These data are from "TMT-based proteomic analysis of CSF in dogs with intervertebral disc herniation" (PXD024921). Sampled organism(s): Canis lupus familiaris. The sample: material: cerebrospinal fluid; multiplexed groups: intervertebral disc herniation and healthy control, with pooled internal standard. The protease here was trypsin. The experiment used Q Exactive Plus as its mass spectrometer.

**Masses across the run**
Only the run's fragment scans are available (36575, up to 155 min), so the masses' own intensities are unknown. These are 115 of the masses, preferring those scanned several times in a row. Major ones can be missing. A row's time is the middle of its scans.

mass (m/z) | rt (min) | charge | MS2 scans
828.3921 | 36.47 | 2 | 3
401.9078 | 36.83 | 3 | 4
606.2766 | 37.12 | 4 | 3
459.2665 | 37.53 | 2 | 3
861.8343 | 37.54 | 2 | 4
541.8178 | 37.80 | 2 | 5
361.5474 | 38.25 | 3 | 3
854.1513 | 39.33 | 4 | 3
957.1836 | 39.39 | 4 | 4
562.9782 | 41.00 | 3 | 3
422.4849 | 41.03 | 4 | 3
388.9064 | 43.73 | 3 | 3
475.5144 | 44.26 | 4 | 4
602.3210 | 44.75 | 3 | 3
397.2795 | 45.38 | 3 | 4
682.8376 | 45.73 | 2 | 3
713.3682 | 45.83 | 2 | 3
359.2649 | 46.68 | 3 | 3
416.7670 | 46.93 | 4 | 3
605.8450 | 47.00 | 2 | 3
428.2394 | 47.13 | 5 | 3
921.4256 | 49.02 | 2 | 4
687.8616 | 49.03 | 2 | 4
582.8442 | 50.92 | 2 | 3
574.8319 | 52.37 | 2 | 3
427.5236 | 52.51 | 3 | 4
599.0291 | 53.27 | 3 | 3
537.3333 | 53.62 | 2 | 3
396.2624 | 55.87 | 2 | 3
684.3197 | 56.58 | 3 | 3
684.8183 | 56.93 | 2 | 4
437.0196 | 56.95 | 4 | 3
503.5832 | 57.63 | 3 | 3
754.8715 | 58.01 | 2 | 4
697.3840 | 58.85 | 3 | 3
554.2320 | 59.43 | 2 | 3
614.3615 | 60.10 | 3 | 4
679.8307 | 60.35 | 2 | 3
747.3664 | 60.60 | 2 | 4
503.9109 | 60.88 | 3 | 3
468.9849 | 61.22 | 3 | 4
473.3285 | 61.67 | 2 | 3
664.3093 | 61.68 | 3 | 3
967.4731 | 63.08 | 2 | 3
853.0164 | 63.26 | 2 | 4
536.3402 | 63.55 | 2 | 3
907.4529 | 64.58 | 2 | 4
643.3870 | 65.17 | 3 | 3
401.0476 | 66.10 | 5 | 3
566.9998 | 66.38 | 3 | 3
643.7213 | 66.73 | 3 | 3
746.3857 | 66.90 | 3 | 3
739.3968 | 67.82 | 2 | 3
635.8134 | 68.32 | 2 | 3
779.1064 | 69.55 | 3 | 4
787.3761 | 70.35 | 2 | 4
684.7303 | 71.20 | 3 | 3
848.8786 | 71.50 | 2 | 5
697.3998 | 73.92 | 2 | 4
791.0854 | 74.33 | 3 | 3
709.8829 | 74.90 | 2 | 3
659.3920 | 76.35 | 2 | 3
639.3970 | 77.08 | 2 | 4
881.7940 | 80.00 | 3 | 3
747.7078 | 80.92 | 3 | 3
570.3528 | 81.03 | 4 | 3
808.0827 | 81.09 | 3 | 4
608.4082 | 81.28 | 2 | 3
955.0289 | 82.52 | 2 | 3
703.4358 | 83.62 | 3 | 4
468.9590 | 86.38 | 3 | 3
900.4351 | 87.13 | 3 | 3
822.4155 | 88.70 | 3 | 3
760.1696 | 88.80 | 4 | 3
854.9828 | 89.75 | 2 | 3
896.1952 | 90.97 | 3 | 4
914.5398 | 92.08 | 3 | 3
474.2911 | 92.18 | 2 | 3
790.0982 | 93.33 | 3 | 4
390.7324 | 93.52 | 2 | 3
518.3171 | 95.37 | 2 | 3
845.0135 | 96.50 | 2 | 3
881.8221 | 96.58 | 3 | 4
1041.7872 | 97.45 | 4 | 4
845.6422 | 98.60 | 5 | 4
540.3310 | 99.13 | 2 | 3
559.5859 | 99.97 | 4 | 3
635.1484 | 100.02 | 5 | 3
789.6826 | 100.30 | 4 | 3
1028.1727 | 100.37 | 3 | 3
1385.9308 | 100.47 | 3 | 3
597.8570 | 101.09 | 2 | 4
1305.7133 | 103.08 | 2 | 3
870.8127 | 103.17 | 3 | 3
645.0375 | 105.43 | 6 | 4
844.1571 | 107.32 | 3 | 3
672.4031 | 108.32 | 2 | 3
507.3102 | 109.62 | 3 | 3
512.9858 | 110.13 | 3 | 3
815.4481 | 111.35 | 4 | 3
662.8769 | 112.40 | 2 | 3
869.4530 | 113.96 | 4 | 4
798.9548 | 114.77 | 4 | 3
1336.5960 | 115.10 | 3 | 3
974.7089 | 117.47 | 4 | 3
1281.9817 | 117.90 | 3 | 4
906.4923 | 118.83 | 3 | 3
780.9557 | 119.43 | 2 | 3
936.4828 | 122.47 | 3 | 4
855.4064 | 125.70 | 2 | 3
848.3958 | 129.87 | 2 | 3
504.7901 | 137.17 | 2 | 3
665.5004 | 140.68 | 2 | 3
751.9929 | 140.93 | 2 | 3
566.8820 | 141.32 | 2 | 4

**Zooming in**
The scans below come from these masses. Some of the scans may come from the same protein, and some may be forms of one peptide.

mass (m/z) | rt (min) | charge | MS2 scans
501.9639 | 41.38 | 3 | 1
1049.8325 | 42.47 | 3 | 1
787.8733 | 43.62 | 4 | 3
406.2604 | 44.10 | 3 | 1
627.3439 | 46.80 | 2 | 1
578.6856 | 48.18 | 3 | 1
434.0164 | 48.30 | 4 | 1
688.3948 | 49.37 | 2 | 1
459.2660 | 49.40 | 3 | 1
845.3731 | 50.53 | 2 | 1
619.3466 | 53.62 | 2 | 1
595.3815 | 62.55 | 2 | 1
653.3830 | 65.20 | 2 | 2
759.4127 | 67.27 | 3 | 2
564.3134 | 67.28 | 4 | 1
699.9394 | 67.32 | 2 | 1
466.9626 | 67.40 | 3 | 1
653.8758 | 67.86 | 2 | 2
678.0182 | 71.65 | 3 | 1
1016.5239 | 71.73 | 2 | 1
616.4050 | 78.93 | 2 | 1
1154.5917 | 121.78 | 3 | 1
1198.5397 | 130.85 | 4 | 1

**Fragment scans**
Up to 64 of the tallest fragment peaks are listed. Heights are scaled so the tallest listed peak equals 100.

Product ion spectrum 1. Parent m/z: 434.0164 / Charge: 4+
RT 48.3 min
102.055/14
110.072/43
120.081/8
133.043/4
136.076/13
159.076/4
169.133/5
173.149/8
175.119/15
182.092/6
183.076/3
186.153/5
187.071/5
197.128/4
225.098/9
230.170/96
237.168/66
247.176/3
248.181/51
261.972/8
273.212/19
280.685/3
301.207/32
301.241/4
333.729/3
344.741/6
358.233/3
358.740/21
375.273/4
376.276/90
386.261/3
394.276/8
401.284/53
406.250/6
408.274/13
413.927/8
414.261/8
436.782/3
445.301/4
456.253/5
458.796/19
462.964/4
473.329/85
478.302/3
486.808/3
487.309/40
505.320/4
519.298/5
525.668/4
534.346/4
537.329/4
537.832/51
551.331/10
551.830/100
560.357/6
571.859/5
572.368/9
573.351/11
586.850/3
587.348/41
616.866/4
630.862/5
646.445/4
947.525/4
Candidates:
1. (+229.16)-K(+229.16)EVTGEASPK(+229.16)	99%
From: Chromogranin-A (CHGA, A0A8I3PJT2)
Peak labels:
376.28: y1
473.33: y2
237.17: y2^2
560.36: y3
280.69: y3^2
358.74: b2^2
408.27: b3^2
458.80: b4^2
487.31: b5^2
551.83: b6^2
587.35: b7^2
630.86: b8^2
478.30: b5-H2O^2
159.08: int TG
187.07: int GE
102.06: imm E
230.17: intact tag

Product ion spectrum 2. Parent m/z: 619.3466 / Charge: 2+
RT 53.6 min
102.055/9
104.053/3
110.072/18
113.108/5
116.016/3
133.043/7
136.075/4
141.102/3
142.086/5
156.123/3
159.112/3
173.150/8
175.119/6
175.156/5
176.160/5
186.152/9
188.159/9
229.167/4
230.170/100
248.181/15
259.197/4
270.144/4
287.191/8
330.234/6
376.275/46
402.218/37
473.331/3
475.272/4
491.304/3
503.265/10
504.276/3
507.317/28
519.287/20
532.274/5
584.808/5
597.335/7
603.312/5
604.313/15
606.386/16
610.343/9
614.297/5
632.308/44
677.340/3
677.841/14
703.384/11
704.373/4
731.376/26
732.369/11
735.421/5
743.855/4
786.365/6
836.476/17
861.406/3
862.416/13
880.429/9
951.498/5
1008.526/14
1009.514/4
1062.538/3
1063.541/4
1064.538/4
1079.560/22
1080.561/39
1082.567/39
Candidates:
1. (+229.16)-GDTEVMK(+229.16)	99%
From: Chromogranin-A (CHGA, A0A8I3PJT2)
Peak labels:
376.28: y1
507.32: y2
606.39: y3
735.42: y4
836.48: y5
951.50: y6
287.19: b1
402.22: b2
503.27: b3
632.31: b4
731.38: b5
862.42: b6
614.30: b4-H2O
259.20: a1
475.27: a3
604.31: a4
703.38: a5
610.34: precursor-H2O^2
102.06: imm E
104.05: imm M
230.17: intact tag

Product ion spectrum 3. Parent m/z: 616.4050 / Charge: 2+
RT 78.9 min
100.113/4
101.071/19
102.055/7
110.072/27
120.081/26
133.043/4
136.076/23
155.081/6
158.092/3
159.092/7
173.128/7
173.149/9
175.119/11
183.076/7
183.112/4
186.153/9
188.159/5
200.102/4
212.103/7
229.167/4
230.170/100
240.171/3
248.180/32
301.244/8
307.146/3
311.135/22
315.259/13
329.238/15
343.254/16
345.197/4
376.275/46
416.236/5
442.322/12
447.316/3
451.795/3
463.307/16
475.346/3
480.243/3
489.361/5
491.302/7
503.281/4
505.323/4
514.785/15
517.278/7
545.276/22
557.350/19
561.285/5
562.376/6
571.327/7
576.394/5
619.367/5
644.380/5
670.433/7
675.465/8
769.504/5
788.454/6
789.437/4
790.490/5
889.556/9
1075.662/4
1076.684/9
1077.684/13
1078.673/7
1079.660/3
Candidates:
1. (+229.16)-IVDLVSK(+229.16)	99%
From: Serpin family A member 4 (SERPINA4, A0A8C0QCK2)
Peak labels:
376.28: y1
463.31: y2
562.38: y3
675.47: y4
790.49: y5
889.56: y6
343.25: b1
442.32: b2
557.35: b3
670.43: b4
769.50: b5
315.26: a1
230.17: intact tag

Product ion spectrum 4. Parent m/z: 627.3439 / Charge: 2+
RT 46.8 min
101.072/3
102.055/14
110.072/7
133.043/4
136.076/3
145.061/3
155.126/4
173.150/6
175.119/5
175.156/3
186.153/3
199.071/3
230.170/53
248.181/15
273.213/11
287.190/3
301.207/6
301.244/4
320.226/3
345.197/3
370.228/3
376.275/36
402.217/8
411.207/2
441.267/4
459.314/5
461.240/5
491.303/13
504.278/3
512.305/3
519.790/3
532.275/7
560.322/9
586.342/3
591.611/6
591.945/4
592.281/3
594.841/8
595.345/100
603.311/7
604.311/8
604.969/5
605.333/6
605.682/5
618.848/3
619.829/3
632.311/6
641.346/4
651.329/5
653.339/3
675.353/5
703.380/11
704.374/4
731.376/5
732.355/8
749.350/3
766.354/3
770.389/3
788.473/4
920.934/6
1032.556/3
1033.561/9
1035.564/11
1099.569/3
Relative to scan 2, the neutral mass is about 15.99 Da heavier. The peaks in common include scan 2's b1, b2, b4, b5 and y1.
Candidates:
1. (+229.16)-GDTEVM(+15.99)K(+229.16)	90%
From: Chromogranin-A (CHGA, A0A8I3PJT2)
Peak labels:
376.28: y1
287.19: b1
402.22: b2
632.31: b4
731.38: b5
459.31: y2-CH4SO
788.47: y5-CH4SO
604.31: a4
703.38: a5
595.35: precursor-CH4SO^2
102.06: imm E
230.17: intact tag

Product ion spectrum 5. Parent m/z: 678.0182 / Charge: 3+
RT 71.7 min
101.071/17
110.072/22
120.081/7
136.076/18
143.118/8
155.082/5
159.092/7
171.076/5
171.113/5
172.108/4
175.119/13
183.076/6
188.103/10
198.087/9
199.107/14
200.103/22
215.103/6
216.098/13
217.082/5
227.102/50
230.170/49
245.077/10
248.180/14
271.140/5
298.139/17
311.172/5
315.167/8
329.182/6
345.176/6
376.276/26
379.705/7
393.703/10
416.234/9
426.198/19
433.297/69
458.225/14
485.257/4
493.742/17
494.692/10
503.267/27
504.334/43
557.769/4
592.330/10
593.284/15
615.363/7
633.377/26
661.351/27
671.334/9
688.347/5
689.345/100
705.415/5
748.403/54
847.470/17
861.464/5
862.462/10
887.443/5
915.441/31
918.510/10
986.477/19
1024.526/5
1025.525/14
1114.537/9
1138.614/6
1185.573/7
Candidates:
1. (+229.16)-GESWPEAQAVDEAGK(+229.16)	99%
From: a variant or close relative of Chromogranin-A (CHGA, A0A8I3PJT2)
Peak labels:
376.28: y1
433.30: y2
504.33: y3
633.38: y4
748.40: y5
847.47: y6
918.51: y7
416.23: b2
503.27: b3
689.35: b4
915.44: b6
986.48: b7
1114.54: b8
1185.57: b9
615.36: y4-H2O
485.26: b3-H2O
671.33: b4-H2O
661.35: a4
887.44: a6
143.12: int AV-CO
171.11: int AV
172.11: int AQ-CO
199.11: int PE-CO
200.10: int AQ
215.10: int VD
217.08: int ES
227.10: int PE
245.08: int DE
271.14: int AQA
298.14: int PEA
426.20: int PEAQ
101.07: imm Q
159.09: imm W
230.17: intact tag

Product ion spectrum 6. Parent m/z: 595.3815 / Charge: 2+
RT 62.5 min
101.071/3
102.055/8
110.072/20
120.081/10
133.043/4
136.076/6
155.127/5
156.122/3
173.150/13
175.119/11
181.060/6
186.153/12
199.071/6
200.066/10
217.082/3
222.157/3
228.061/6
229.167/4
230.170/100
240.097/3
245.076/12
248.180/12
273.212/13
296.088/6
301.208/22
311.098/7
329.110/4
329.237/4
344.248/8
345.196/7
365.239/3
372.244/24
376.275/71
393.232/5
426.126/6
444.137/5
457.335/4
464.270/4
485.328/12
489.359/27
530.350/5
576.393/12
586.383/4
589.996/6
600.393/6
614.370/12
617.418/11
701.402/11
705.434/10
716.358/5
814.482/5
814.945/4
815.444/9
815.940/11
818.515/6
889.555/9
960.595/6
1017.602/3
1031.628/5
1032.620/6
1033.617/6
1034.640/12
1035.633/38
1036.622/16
Candidates:
1. (+229.16)-AAIESIK(+229.16)	99%
From: Apolipoprotein C-I (APOC1, P56595)
Peak labels:
376.28: y1
489.36: y2
576.39: y3
705.43: y4
818.52: y5
889.56: y6
301.21: b1
372.24: b2
485.33: b3
614.37: b4
701.40: b5
814.48: b6
273.21: a1
344.25: a2
457.34: a3
102.06: imm E
230.17: intact tag

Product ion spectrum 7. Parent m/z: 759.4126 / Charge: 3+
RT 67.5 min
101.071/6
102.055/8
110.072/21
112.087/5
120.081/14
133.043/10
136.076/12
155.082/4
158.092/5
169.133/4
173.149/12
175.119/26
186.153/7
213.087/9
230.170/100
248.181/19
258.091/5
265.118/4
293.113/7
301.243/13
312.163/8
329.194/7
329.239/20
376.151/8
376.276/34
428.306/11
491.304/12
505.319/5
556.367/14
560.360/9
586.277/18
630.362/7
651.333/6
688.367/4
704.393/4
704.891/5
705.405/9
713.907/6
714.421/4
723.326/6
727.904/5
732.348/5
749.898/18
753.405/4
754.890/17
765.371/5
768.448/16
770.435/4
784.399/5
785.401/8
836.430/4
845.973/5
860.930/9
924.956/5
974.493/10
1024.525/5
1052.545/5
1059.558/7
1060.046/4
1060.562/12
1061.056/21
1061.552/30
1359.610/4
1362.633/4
Candidates: not identified

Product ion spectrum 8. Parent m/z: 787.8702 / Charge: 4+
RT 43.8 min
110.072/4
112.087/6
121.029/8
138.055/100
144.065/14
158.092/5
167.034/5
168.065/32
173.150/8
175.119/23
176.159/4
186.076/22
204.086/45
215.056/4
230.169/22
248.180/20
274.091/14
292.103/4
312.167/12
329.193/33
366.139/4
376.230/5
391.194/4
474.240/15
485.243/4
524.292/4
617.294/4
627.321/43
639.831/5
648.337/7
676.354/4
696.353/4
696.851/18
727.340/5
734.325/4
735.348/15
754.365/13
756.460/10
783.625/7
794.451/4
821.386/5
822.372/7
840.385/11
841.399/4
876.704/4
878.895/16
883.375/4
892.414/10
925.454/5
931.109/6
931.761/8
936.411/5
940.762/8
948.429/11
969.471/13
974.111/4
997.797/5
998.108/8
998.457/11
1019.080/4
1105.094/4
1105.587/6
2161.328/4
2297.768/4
Candidates:
1. (+229.16)-EDSK(+229.16)ETEN(+0.98)DGDTDGARPQASQEPGR	90%
From: Chromogranin-A (CHGA, A0A8I3PJT2)
Peak labels:
175.12: y1
329.19: y3
969.47: y9
485.24: y9^2
627.32: y12^2
735.35: y14^2
821.39: y16^2
878.90: y17^2
936.41: y18^2
892.41: y23^3
474.24: b2
524.29: b5^2
696.85: b8^2
754.37: b9^2
840.39: b11^2
948.43: b13^2
727.34: b16^3
940.76: b22^3
158.09: y1-NH3
312.17: y3-NH3
783.63: precursor-NH3^4
112.09: imm R-NH3
230.17: intact tag

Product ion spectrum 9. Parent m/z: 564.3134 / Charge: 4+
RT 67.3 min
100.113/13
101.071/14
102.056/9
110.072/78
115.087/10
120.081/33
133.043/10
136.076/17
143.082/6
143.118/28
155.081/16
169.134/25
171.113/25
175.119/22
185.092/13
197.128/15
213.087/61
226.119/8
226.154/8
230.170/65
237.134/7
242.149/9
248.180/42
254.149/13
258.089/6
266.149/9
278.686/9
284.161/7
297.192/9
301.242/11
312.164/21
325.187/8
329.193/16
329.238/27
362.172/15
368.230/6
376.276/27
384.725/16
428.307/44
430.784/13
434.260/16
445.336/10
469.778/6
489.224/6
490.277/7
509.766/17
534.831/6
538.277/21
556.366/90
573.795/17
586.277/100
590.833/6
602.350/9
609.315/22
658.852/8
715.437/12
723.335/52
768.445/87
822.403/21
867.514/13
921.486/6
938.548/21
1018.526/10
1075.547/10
Candidates:
1. (+229.16)-VVQPDVAVAAGPVVHPC(+57.02)PGR	99%
From: Alpha-2-HS-glycoprotein (AHSG, A0A8C0P2U0)
Peak labels:
175.12: y1
329.19: y3
489.22: y4
586.28: y5
723.34: y6
362.17: y6^2
822.40: y7
1018.53: y9
509.77: y9^2
1075.55: y10
538.28: y10^2
573.80: y11^2
609.32: y12^2
658.85: y13^2
329.24: b1
428.31: b2
556.37: b3
768.45: b5
867.51: b6
938.55: b7
312.16: y3-NH3
301.24: a1
115.09: int AA-CO
143.08: int AA
143.12: int VA-CO
155.08: int GP
169.13: int PV-CO
171.11: int VA
185.09: int PD-CO
197.13: int PV
213.09: int PD
226.12: int QP
237.13: int VH
242.15: int AVA
254.15: int GPV
258.09: int PC(+57.02)
325.19: int VQP
101.07: imm Q
110.07: imm H
133.04: imm C(cam)
230.17: intact tag

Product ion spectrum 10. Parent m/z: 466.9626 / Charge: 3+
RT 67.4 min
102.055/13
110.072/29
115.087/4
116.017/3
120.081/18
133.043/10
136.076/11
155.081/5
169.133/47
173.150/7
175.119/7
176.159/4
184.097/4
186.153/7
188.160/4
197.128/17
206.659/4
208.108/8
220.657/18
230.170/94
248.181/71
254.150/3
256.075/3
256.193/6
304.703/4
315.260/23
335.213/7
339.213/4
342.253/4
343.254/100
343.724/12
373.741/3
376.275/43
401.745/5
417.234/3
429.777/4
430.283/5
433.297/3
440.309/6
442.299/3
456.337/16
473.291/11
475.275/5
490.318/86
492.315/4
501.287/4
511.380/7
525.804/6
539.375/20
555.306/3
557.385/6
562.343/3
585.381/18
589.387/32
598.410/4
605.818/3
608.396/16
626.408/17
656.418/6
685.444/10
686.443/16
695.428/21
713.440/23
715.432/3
Candidates:
1. (+229.16)-LPVSSPVNK(+229.16)	99%
From: Chromogranin-A (CHGA, A0A8I3PJT2)
Peak labels:
376.28: y1
490.32: y2
589.39: y3
686.44: y4
343.72: y4^2
343.25: b1
440.31: b2
539.38: b3
626.41: b4
713.44: b5
473.29: y2-NH3
335.21: y4-NH3^2
608.40: b4-H2O
695.43: b5-H2O
315.26: a1
511.38: a3
598.41: a4
685.44: a5
169.13: int PV-CO
197.13: int PV
230.17: intact tag

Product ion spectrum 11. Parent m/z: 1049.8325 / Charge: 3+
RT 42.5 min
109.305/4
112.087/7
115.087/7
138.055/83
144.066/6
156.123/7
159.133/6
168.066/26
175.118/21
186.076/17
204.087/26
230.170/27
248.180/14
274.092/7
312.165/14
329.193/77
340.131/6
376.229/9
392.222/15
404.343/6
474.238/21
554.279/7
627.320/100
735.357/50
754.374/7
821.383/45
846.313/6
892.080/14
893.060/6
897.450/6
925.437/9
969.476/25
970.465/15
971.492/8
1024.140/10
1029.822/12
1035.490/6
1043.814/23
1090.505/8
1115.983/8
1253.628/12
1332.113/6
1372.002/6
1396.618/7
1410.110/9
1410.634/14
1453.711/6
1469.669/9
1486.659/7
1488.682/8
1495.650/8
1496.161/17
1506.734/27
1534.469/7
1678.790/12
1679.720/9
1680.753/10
Relative to scan 8, the neutral mass is about 0.98 Da lighter. The peaks in common include scan 8's b2, y1, y3, y9, y12^2, y14^2 and y16^2.
Candidates:
1. (+229.16)-EDSK(+229.16)ETENDGDTDGARPQASQEPGR	90%
From: Chromogranin-A (CHGA, A0A8I3PJT2)
Peak labels:
175.12: y1
329.19: y3
969.48: y9
1253.63: y12
627.32: y12^2
735.36: y14^2
821.38: y16^2
474.24: b2
1506.73: b9
1678.79: b11
312.17: y3-NH3
554.28: y10-H2O^2
1043.81: precursor-H2O^3
112.09: imm R-NH3
230.17: intact tag

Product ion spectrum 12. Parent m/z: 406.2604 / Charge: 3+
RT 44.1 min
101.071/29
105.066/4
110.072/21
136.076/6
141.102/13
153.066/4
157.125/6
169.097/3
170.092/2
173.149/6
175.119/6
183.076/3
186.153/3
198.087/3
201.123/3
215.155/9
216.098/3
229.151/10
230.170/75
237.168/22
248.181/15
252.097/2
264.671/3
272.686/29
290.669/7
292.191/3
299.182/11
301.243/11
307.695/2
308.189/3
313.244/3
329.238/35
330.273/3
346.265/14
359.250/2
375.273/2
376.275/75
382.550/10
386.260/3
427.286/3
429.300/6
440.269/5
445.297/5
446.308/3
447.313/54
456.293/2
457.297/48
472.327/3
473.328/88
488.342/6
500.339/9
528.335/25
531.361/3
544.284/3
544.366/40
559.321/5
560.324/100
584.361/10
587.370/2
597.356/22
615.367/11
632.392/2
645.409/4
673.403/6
Candidates:
1. K(+229.16)SDIPAK(+229.16)	60%
From: Apolipoprotein C-I (APOC1, P56595), if the peptide is right
Peak labels:
376.28: y1
447.31: y2
544.37: y3
272.69: y3^2
445.30: b2
560.32: b3
673.40: b4
359.25: y1-NH3
429.30: y2-H2O
427.29: b2-H2O
330.27: a1
645.41: a4
230.17: intact tag

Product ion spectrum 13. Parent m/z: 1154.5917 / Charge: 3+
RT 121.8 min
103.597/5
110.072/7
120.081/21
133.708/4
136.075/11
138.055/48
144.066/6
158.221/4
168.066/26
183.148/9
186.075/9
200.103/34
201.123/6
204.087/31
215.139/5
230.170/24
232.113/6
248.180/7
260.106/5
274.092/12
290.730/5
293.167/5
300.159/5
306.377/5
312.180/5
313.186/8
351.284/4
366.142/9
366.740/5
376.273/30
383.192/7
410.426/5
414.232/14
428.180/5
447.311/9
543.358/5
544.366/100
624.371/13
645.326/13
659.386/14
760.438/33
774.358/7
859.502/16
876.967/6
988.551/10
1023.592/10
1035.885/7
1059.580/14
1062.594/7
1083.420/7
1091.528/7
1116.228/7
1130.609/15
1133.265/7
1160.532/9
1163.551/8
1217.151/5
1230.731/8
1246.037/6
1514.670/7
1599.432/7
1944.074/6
Candidates:
1. AQLTPLPPSTYVEFAVAATDC(+57.02)VAAEVTDPAK(+229.16)	90%
From: Alpha-2-HS-glycoprotein (AHSG, A0A8C0P2U0)
Peak labels:
376.27: y1
447.31: y2
544.37: y3
659.39: y4
760.44: y5
859.50: y6
988.55: y7
1059.58: y8
1130.61: y9
200.10: b2
313.19: b3
414.23: b4
624.37: b6
201.12: int VT
215.14: int LT
232.11: int C(+57.02)V-CO
260.11: int C(+57.02)V
383.19: int PPST
120.08: imm F
136.08: imm Y
230.17: intact tag

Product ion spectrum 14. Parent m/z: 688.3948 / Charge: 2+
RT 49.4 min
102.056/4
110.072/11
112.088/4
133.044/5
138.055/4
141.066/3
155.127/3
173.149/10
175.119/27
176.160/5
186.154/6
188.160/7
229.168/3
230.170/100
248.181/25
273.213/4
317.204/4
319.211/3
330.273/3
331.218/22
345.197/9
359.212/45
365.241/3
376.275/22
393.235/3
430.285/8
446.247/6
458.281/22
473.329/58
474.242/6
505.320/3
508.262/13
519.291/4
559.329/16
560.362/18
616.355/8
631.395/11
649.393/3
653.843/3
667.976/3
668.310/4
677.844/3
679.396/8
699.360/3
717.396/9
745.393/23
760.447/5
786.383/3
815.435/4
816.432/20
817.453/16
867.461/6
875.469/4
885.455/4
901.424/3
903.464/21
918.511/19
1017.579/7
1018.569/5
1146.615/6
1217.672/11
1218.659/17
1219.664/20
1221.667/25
Compared with scan 1, this peptide measures about 357.26 Da lighter. Recurring here: that scan's y1, y2 and y3.
Candidates:
1. (+229.16)-EVTGEASPK(+229.16)	99%
From: Chromogranin-A (CHGA, A0A8I3PJT2)
Peak labels:
376.28: y1
473.33: y2
560.36: y3
631.40: y4
760.45: y5
817.45: y6
918.51: y7
1017.58: y8
359.21: b1
458.28: b2
559.33: b3
616.36: b4
745.39: b5
816.43: b6
903.46: b7
885.46: b7-H2O
331.22: a1
430.29: a2
717.40: a5
875.47: a7
679.40: precursor-H2O^2
102.06: imm E
230.17: intact tag

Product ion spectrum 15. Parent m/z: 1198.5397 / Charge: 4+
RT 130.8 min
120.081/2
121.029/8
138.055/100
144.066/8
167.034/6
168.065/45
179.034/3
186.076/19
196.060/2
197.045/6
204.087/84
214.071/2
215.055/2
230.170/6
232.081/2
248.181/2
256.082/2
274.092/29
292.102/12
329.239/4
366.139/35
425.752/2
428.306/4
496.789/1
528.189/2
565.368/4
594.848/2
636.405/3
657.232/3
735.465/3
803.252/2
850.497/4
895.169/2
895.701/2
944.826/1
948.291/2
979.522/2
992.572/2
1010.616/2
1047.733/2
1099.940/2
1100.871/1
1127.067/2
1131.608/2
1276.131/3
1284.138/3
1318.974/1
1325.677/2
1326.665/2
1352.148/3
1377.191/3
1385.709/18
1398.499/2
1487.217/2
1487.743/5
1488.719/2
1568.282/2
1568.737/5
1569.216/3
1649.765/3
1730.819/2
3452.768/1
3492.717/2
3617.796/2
Candidates: not identified

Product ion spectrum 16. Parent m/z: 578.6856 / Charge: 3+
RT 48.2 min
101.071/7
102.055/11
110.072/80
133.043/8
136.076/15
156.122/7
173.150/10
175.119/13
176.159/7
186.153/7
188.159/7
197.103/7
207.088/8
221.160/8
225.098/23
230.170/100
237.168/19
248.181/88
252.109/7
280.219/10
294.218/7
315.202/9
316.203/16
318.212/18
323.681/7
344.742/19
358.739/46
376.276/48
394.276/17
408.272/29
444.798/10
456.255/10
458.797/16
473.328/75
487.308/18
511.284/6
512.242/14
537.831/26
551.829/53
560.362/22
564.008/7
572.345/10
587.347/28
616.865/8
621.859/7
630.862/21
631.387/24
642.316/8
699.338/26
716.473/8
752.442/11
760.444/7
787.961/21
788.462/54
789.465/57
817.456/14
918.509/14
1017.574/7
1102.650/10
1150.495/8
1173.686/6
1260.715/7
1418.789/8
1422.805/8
Candidates:
1. (+229.16)-K(+229.16)EVTGEASPK(+229.16) picked at isotope +1	99%
From: Chromogranin-A (CHGA, A0A8I3PJT2)
Peak labels:
376.28: y1
473.33: y2
237.17: y2^2
560.36: y3
316.20: y4^2
760.44: y5
817.46: y6
918.51: y7
1017.57: y8
294.22: b1^2
716.47: b2
358.74: b2^2
408.27: b3^2
458.80: b4^2
487.31: b5^2
1102.65: b6
551.83: b6^2
1173.69: b7
587.35: b7^2
1260.72: b8
630.86: b8^2
621.86: b8-H2O^2
572.35: precursor-H2O^3
102.06: imm E
230.17: intact tag

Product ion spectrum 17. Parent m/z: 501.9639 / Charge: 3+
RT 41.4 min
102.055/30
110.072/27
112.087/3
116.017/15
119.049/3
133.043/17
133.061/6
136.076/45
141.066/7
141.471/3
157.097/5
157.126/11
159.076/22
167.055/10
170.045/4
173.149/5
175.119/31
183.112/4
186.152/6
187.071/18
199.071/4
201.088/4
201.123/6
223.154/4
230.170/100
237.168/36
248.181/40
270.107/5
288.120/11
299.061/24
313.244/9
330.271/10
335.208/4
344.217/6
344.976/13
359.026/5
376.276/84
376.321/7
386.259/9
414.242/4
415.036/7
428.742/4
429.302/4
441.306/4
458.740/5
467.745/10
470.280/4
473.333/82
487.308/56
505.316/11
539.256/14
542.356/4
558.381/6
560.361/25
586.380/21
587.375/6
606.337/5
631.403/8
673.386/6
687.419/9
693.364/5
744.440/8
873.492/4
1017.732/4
Relative to scan 1, the neutral mass is about 229.17 Da lighter. The peaks in common include scan 1's y1, y2, y2^2 and y3. Shifted by that mass, divided by the ion's charge: scan 1's b4^2 to 344.22.
Candidates:
1. K(+229.16)EVTGEASPK(+229.16)	95%
From: Chromogranin-A (CHGA, A0A8I3PJT2)
Peak labels:
376.28: y1
473.33: y2
237.17: y2^2
560.36: y3
631.40: y4
487.31: b2
586.38: b3
687.42: b4
344.22: b4^2
744.44: b5
873.49: b6
542.36: y3-H2O
470.28: b2-NH3
335.21: b4-H2O^2
428.74: b6-NH3^2
330.27: a1
558.38: a3
270.11: int TGE-H2O
288.12: int TGE
102.06: imm E
230.17: intact tag

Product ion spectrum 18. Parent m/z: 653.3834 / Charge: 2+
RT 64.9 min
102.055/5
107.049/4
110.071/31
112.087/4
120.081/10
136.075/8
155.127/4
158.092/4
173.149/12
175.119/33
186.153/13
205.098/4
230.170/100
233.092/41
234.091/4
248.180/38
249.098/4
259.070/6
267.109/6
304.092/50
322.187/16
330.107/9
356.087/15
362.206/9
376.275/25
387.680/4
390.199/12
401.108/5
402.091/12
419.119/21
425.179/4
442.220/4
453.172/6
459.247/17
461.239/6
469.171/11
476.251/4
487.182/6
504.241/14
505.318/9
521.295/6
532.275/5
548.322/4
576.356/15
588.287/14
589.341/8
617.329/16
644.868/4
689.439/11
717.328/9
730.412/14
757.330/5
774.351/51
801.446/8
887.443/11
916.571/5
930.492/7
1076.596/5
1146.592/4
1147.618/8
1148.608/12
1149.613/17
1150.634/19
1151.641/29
Candidates:
1. (+229.16)-C(+57.02)NLLAEK(+229.16)	99%
From: Alpha-2-HS-glycoprotein (AHSG, A0A8C0P2U0)
Peak labels:
376.28: y1
505.32: y2
576.36: y3
689.44: y4
916.57: y6
390.20: b1
504.24: b2
617.33: b3
730.41: b4
801.45: b5
930.49: b6
362.21: a1
476.25: a2
644.87: precursor-NH3^2
102.06: imm E
230.17: intact tag

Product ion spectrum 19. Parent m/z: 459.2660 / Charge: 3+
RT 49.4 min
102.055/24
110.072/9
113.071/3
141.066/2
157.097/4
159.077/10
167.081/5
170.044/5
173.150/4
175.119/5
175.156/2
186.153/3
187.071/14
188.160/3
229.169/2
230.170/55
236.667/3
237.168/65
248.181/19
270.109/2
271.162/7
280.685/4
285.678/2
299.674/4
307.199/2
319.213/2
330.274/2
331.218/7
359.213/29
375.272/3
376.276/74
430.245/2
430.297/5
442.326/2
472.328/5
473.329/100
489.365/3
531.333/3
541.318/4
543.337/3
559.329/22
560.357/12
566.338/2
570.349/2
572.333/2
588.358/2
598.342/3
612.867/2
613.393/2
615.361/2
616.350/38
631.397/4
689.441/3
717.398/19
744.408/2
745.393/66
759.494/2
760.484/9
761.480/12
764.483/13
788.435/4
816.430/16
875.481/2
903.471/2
Same neutral mass as scan 14, at another charge and at about the same time. Shared peaks include that scan's b3, b4, b5, b6, y1, y2, y3 and y4.
Candidates:
1. (+229.16)-EVTGEASPK(+229.16)	99%
From: Chromogranin-A (CHGA, A0A8I3PJT2)
Peak labels:
376.28: y1
473.33: y2
237.17: y2^2
560.36: y3
280.69: y3^2
631.40: y4
359.21: b1
559.33: b3
616.35: b4
745.39: b5
816.43: b6
543.34: y3-NH3
613.39: y4-H2O
307.20: y4-H2O^2
541.32: b3-H2O
598.34: b4-H2O
331.22: a1
531.33: a3
588.36: a4
717.40: a5
788.44: a6
141.07: int TG-H2O
159.08: int TG
187.07: int GE
102.06: imm E
230.17: intact tag

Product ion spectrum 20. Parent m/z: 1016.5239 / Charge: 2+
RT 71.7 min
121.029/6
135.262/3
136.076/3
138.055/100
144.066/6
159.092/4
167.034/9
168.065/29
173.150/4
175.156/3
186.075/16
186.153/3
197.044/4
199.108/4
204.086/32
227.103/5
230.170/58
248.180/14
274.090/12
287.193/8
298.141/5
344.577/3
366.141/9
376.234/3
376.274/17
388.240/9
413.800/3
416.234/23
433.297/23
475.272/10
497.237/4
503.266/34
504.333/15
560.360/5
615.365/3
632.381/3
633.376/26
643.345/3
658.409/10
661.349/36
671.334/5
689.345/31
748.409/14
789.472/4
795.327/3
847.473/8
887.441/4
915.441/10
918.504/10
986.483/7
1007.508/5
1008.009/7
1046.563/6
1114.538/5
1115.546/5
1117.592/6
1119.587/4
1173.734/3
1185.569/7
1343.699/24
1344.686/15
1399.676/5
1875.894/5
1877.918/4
The same neutral mass as scan 5, at another charge and at about the same time. Recurring here: that scan's b9, y1, y2, y3, y4, y5, y6 and y7.
Candidates:
1. (+229.16)-GESWPEAQAVDEAGK(+229.16)	99%
From: a variant or close relative of Chromogranin-A (CHGA, A0A8I3PJT2)
Peak labels:
376.27: y1
433.30: y2
504.33: y3
633.38: y4
748.41: y5
847.47: y6
918.50: y7
1046.56: y8
1117.59: y9
1343.70: y11
287.19: b1
416.23: b2
503.27: b3
689.35: b4
915.44: b6
986.48: b7
1114.54: b8
1185.57: b9
1399.68: b11
615.37: y4-H2O
671.33: b4-H2O
388.24: a2
475.27: a3
661.35: a4
887.44: a6
1007.51: precursor-H2O^2
1008.01: precursor-NH3^2
199.11: int PE-CO
227.10: int PE
298.14: int PEA
497.24: int PEAQA
159.09: imm W
230.17: intact tag
1115.55: b8 13C

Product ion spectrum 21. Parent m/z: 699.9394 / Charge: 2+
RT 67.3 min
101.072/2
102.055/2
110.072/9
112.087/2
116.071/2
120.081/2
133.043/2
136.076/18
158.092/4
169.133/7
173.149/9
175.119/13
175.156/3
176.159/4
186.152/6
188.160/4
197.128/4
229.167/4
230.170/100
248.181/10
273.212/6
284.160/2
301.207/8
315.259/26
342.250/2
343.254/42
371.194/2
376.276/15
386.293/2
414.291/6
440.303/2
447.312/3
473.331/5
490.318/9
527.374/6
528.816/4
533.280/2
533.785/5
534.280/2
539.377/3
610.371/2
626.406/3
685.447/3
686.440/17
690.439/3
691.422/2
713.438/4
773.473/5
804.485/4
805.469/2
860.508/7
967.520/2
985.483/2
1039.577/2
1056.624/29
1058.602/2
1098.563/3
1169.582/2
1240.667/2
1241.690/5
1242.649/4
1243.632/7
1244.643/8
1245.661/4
Same neutral mass as scan 10, at another charge and at about the same time. The peaks in common include scan 10's b1, b2, b3, b4, b5, y1, y2 and y4.
Candidates:
1. (+229.16)-LPVSSPVNK(+229.16)	99%
From: Chromogranin-A (CHGA, A0A8I3PJT2)
Peak labels:
376.28: y1
490.32: y2
686.44: y4
773.47: y5
860.51: y6
1056.62: y8
528.82: y8^2
343.25: b1
440.30: b2
539.38: b3
626.41: b4
713.44: b5
315.26: a1
685.45: a5
691.42: precursor-NH3^2
284.16: int PVS
371.19: int PVSS
230.17: intact tag

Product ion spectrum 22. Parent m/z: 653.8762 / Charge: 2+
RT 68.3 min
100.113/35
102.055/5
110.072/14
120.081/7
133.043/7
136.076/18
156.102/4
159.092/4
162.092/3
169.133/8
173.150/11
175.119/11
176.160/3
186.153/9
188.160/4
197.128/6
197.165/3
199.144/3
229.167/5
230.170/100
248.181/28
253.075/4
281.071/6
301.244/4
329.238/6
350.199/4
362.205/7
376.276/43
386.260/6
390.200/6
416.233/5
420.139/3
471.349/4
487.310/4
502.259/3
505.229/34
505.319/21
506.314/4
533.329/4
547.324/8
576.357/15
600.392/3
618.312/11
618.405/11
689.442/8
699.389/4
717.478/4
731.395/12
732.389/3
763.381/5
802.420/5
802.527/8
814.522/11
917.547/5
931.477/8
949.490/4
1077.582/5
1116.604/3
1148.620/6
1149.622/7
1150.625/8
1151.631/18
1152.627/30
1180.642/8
Against scan 18, the neutral mass is about 0.99 Da heavier. Shared peaks include scan 18's b1, y1, y2, y3 and y4. Moved by the same mass: scan 18's b2 to 505.23, b3 to 618.31, b4 to 731.40, b6 to 931.48, y6 to 917.55.
Candidates:
1. (+229.16)-C(+57.02)N(+0.98)LLAEK(+229.16)	99%
From: Alpha-2-HS-glycoprotein (AHSG, A0A8C0P2U0)
Peak labels:
376.28: y1
505.32: y2
576.36: y3
689.44: y4
802.53: y5
917.55: y6
390.20: b1
505.23: b2
618.31: b3
731.40: b4
931.48: b6
487.31: y2-H2O
362.21: a1
102.06: imm E
133.04: imm C(cam)
230.17: intact tag

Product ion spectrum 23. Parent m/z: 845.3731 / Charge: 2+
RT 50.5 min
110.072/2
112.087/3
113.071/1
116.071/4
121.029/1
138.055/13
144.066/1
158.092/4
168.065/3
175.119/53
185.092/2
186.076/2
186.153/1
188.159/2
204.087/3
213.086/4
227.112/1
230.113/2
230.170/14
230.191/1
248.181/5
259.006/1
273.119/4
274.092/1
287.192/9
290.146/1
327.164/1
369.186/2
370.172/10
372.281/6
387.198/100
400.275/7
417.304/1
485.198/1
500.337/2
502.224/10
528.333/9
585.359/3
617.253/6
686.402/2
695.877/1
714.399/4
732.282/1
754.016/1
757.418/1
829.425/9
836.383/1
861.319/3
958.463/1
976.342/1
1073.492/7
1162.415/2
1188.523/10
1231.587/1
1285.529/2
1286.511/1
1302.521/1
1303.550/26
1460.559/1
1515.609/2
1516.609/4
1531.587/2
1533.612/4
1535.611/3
Candidates:
1. (+229.16)-GLQGEDEDDDPDR	99%
From: a variant or close relative of Chromogranin-A (CHGA, A0A8I3PJT2)
Peak labels:
175.12: y1
290.15: y2
387.20: y3
502.22: y4
617.25: y5
732.28: y6
861.32: y7
976.34: y8
1162.42: y10
287.19: b1
400.28: b2
528.33: b3
585.36: b4
714.40: b5
829.43: b6
958.46: b7
1073.49: b8
1188.52: b9
1303.55: b10
158.09: y1-NH3
273.12: y2-NH3
369.19: y3-H2O
370.17: y3-NH3
485.20: y4-NH3
1285.53: b10-H2O
1286.51: b10-NH3
372.28: a2
500.34: a3
686.40: a5
185.09: int DP-CO
213.09: int DP
112.09: imm R-NH3
230.17: intact tag

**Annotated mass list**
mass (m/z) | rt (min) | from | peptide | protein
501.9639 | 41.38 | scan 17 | K(+229.16)EVTGEASPK(+229.16) | CHGA
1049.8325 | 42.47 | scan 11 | (+229.16)-EDSK(+229.16)ETENDGDTDGARPQASQEPGR | CHGA
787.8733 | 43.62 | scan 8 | (+229.16)-EDSK(+229.16)ETEN(+0.98)DGDTDGARPQASQEPGR | CHGA
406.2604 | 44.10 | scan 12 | K(+229.16)SDIPAK(+229.16) (uncertain) | APOC1, if the peptide is right
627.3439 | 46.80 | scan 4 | (+229.16)-GDTEVM(+15.99)K(+229.16) | CHGA
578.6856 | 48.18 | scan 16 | (+229.16)-K(+229.16)EVTGEASPK(+229.16) picked at isotope +1 | CHGA
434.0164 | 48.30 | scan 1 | (+229.16)-K(+229.16)EVTGEASPK(+229.16) | CHGA
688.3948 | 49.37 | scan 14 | (+229.16)-EVTGEASPK(+229.16) | CHGA
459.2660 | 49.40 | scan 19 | (+229.16)-EVTGEASPK(+229.16) | CHGA
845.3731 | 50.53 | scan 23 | (+229.16)-GLQGEDEDDDPDR | a variant or close relative of CHGA
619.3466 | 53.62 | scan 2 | (+229.16)-GDTEVMK(+229.16) | CHGA
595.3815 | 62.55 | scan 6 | (+229.16)-AAIESIK(+229.16) | APOC1
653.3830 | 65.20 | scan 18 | (+229.16)-C(+57.02)NLLAEK(+229.16) | AHSG
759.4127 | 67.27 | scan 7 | no label | -
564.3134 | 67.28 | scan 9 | (+229.16)-VVQPDVAVAAGPVVHPC(+57.02)PGR | AHSG
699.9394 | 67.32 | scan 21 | (+229.16)-LPVSSPVNK(+229.16) | CHGA
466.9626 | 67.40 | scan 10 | (+229.16)-LPVSSPVNK(+229.16) | CHGA
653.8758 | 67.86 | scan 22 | (+229.16)-C(+57.02)N(+0.98)LLAEK(+229.16) | AHSG
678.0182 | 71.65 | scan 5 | (+229.16)-GESWPEAQAVDEAGK(+229.16) | a variant or close relative of CHGA
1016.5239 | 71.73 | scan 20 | (+229.16)-GESWPEAQAVDEAGK(+229.16) | a variant or close relative of CHGA
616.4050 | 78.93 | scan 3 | (+229.16)-IVDLVSK(+229.16) | SERPINA4
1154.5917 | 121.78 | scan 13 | AQLTPLPPSTYVEFAVAATDC(+57.02)VAAEVTDPAK(+229.16) | AHSG
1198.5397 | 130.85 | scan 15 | no label | -

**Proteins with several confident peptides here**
- Scans 1, 2, 4, 5, 8, 10, 11, 14, 16, 17, 19, 20, 21 and 23: 7 peptides of Chromogranin-A (CHGA, A0A8I3PJT2) or of its close relatives.
- Scans 9, 13, 18 and 22: 3 peptides of Alpha-2-HS-glycoprotein (AHSG, A0A8C0P2U0). These scans cover residues 188-225 and 340-359 of its 365 residues.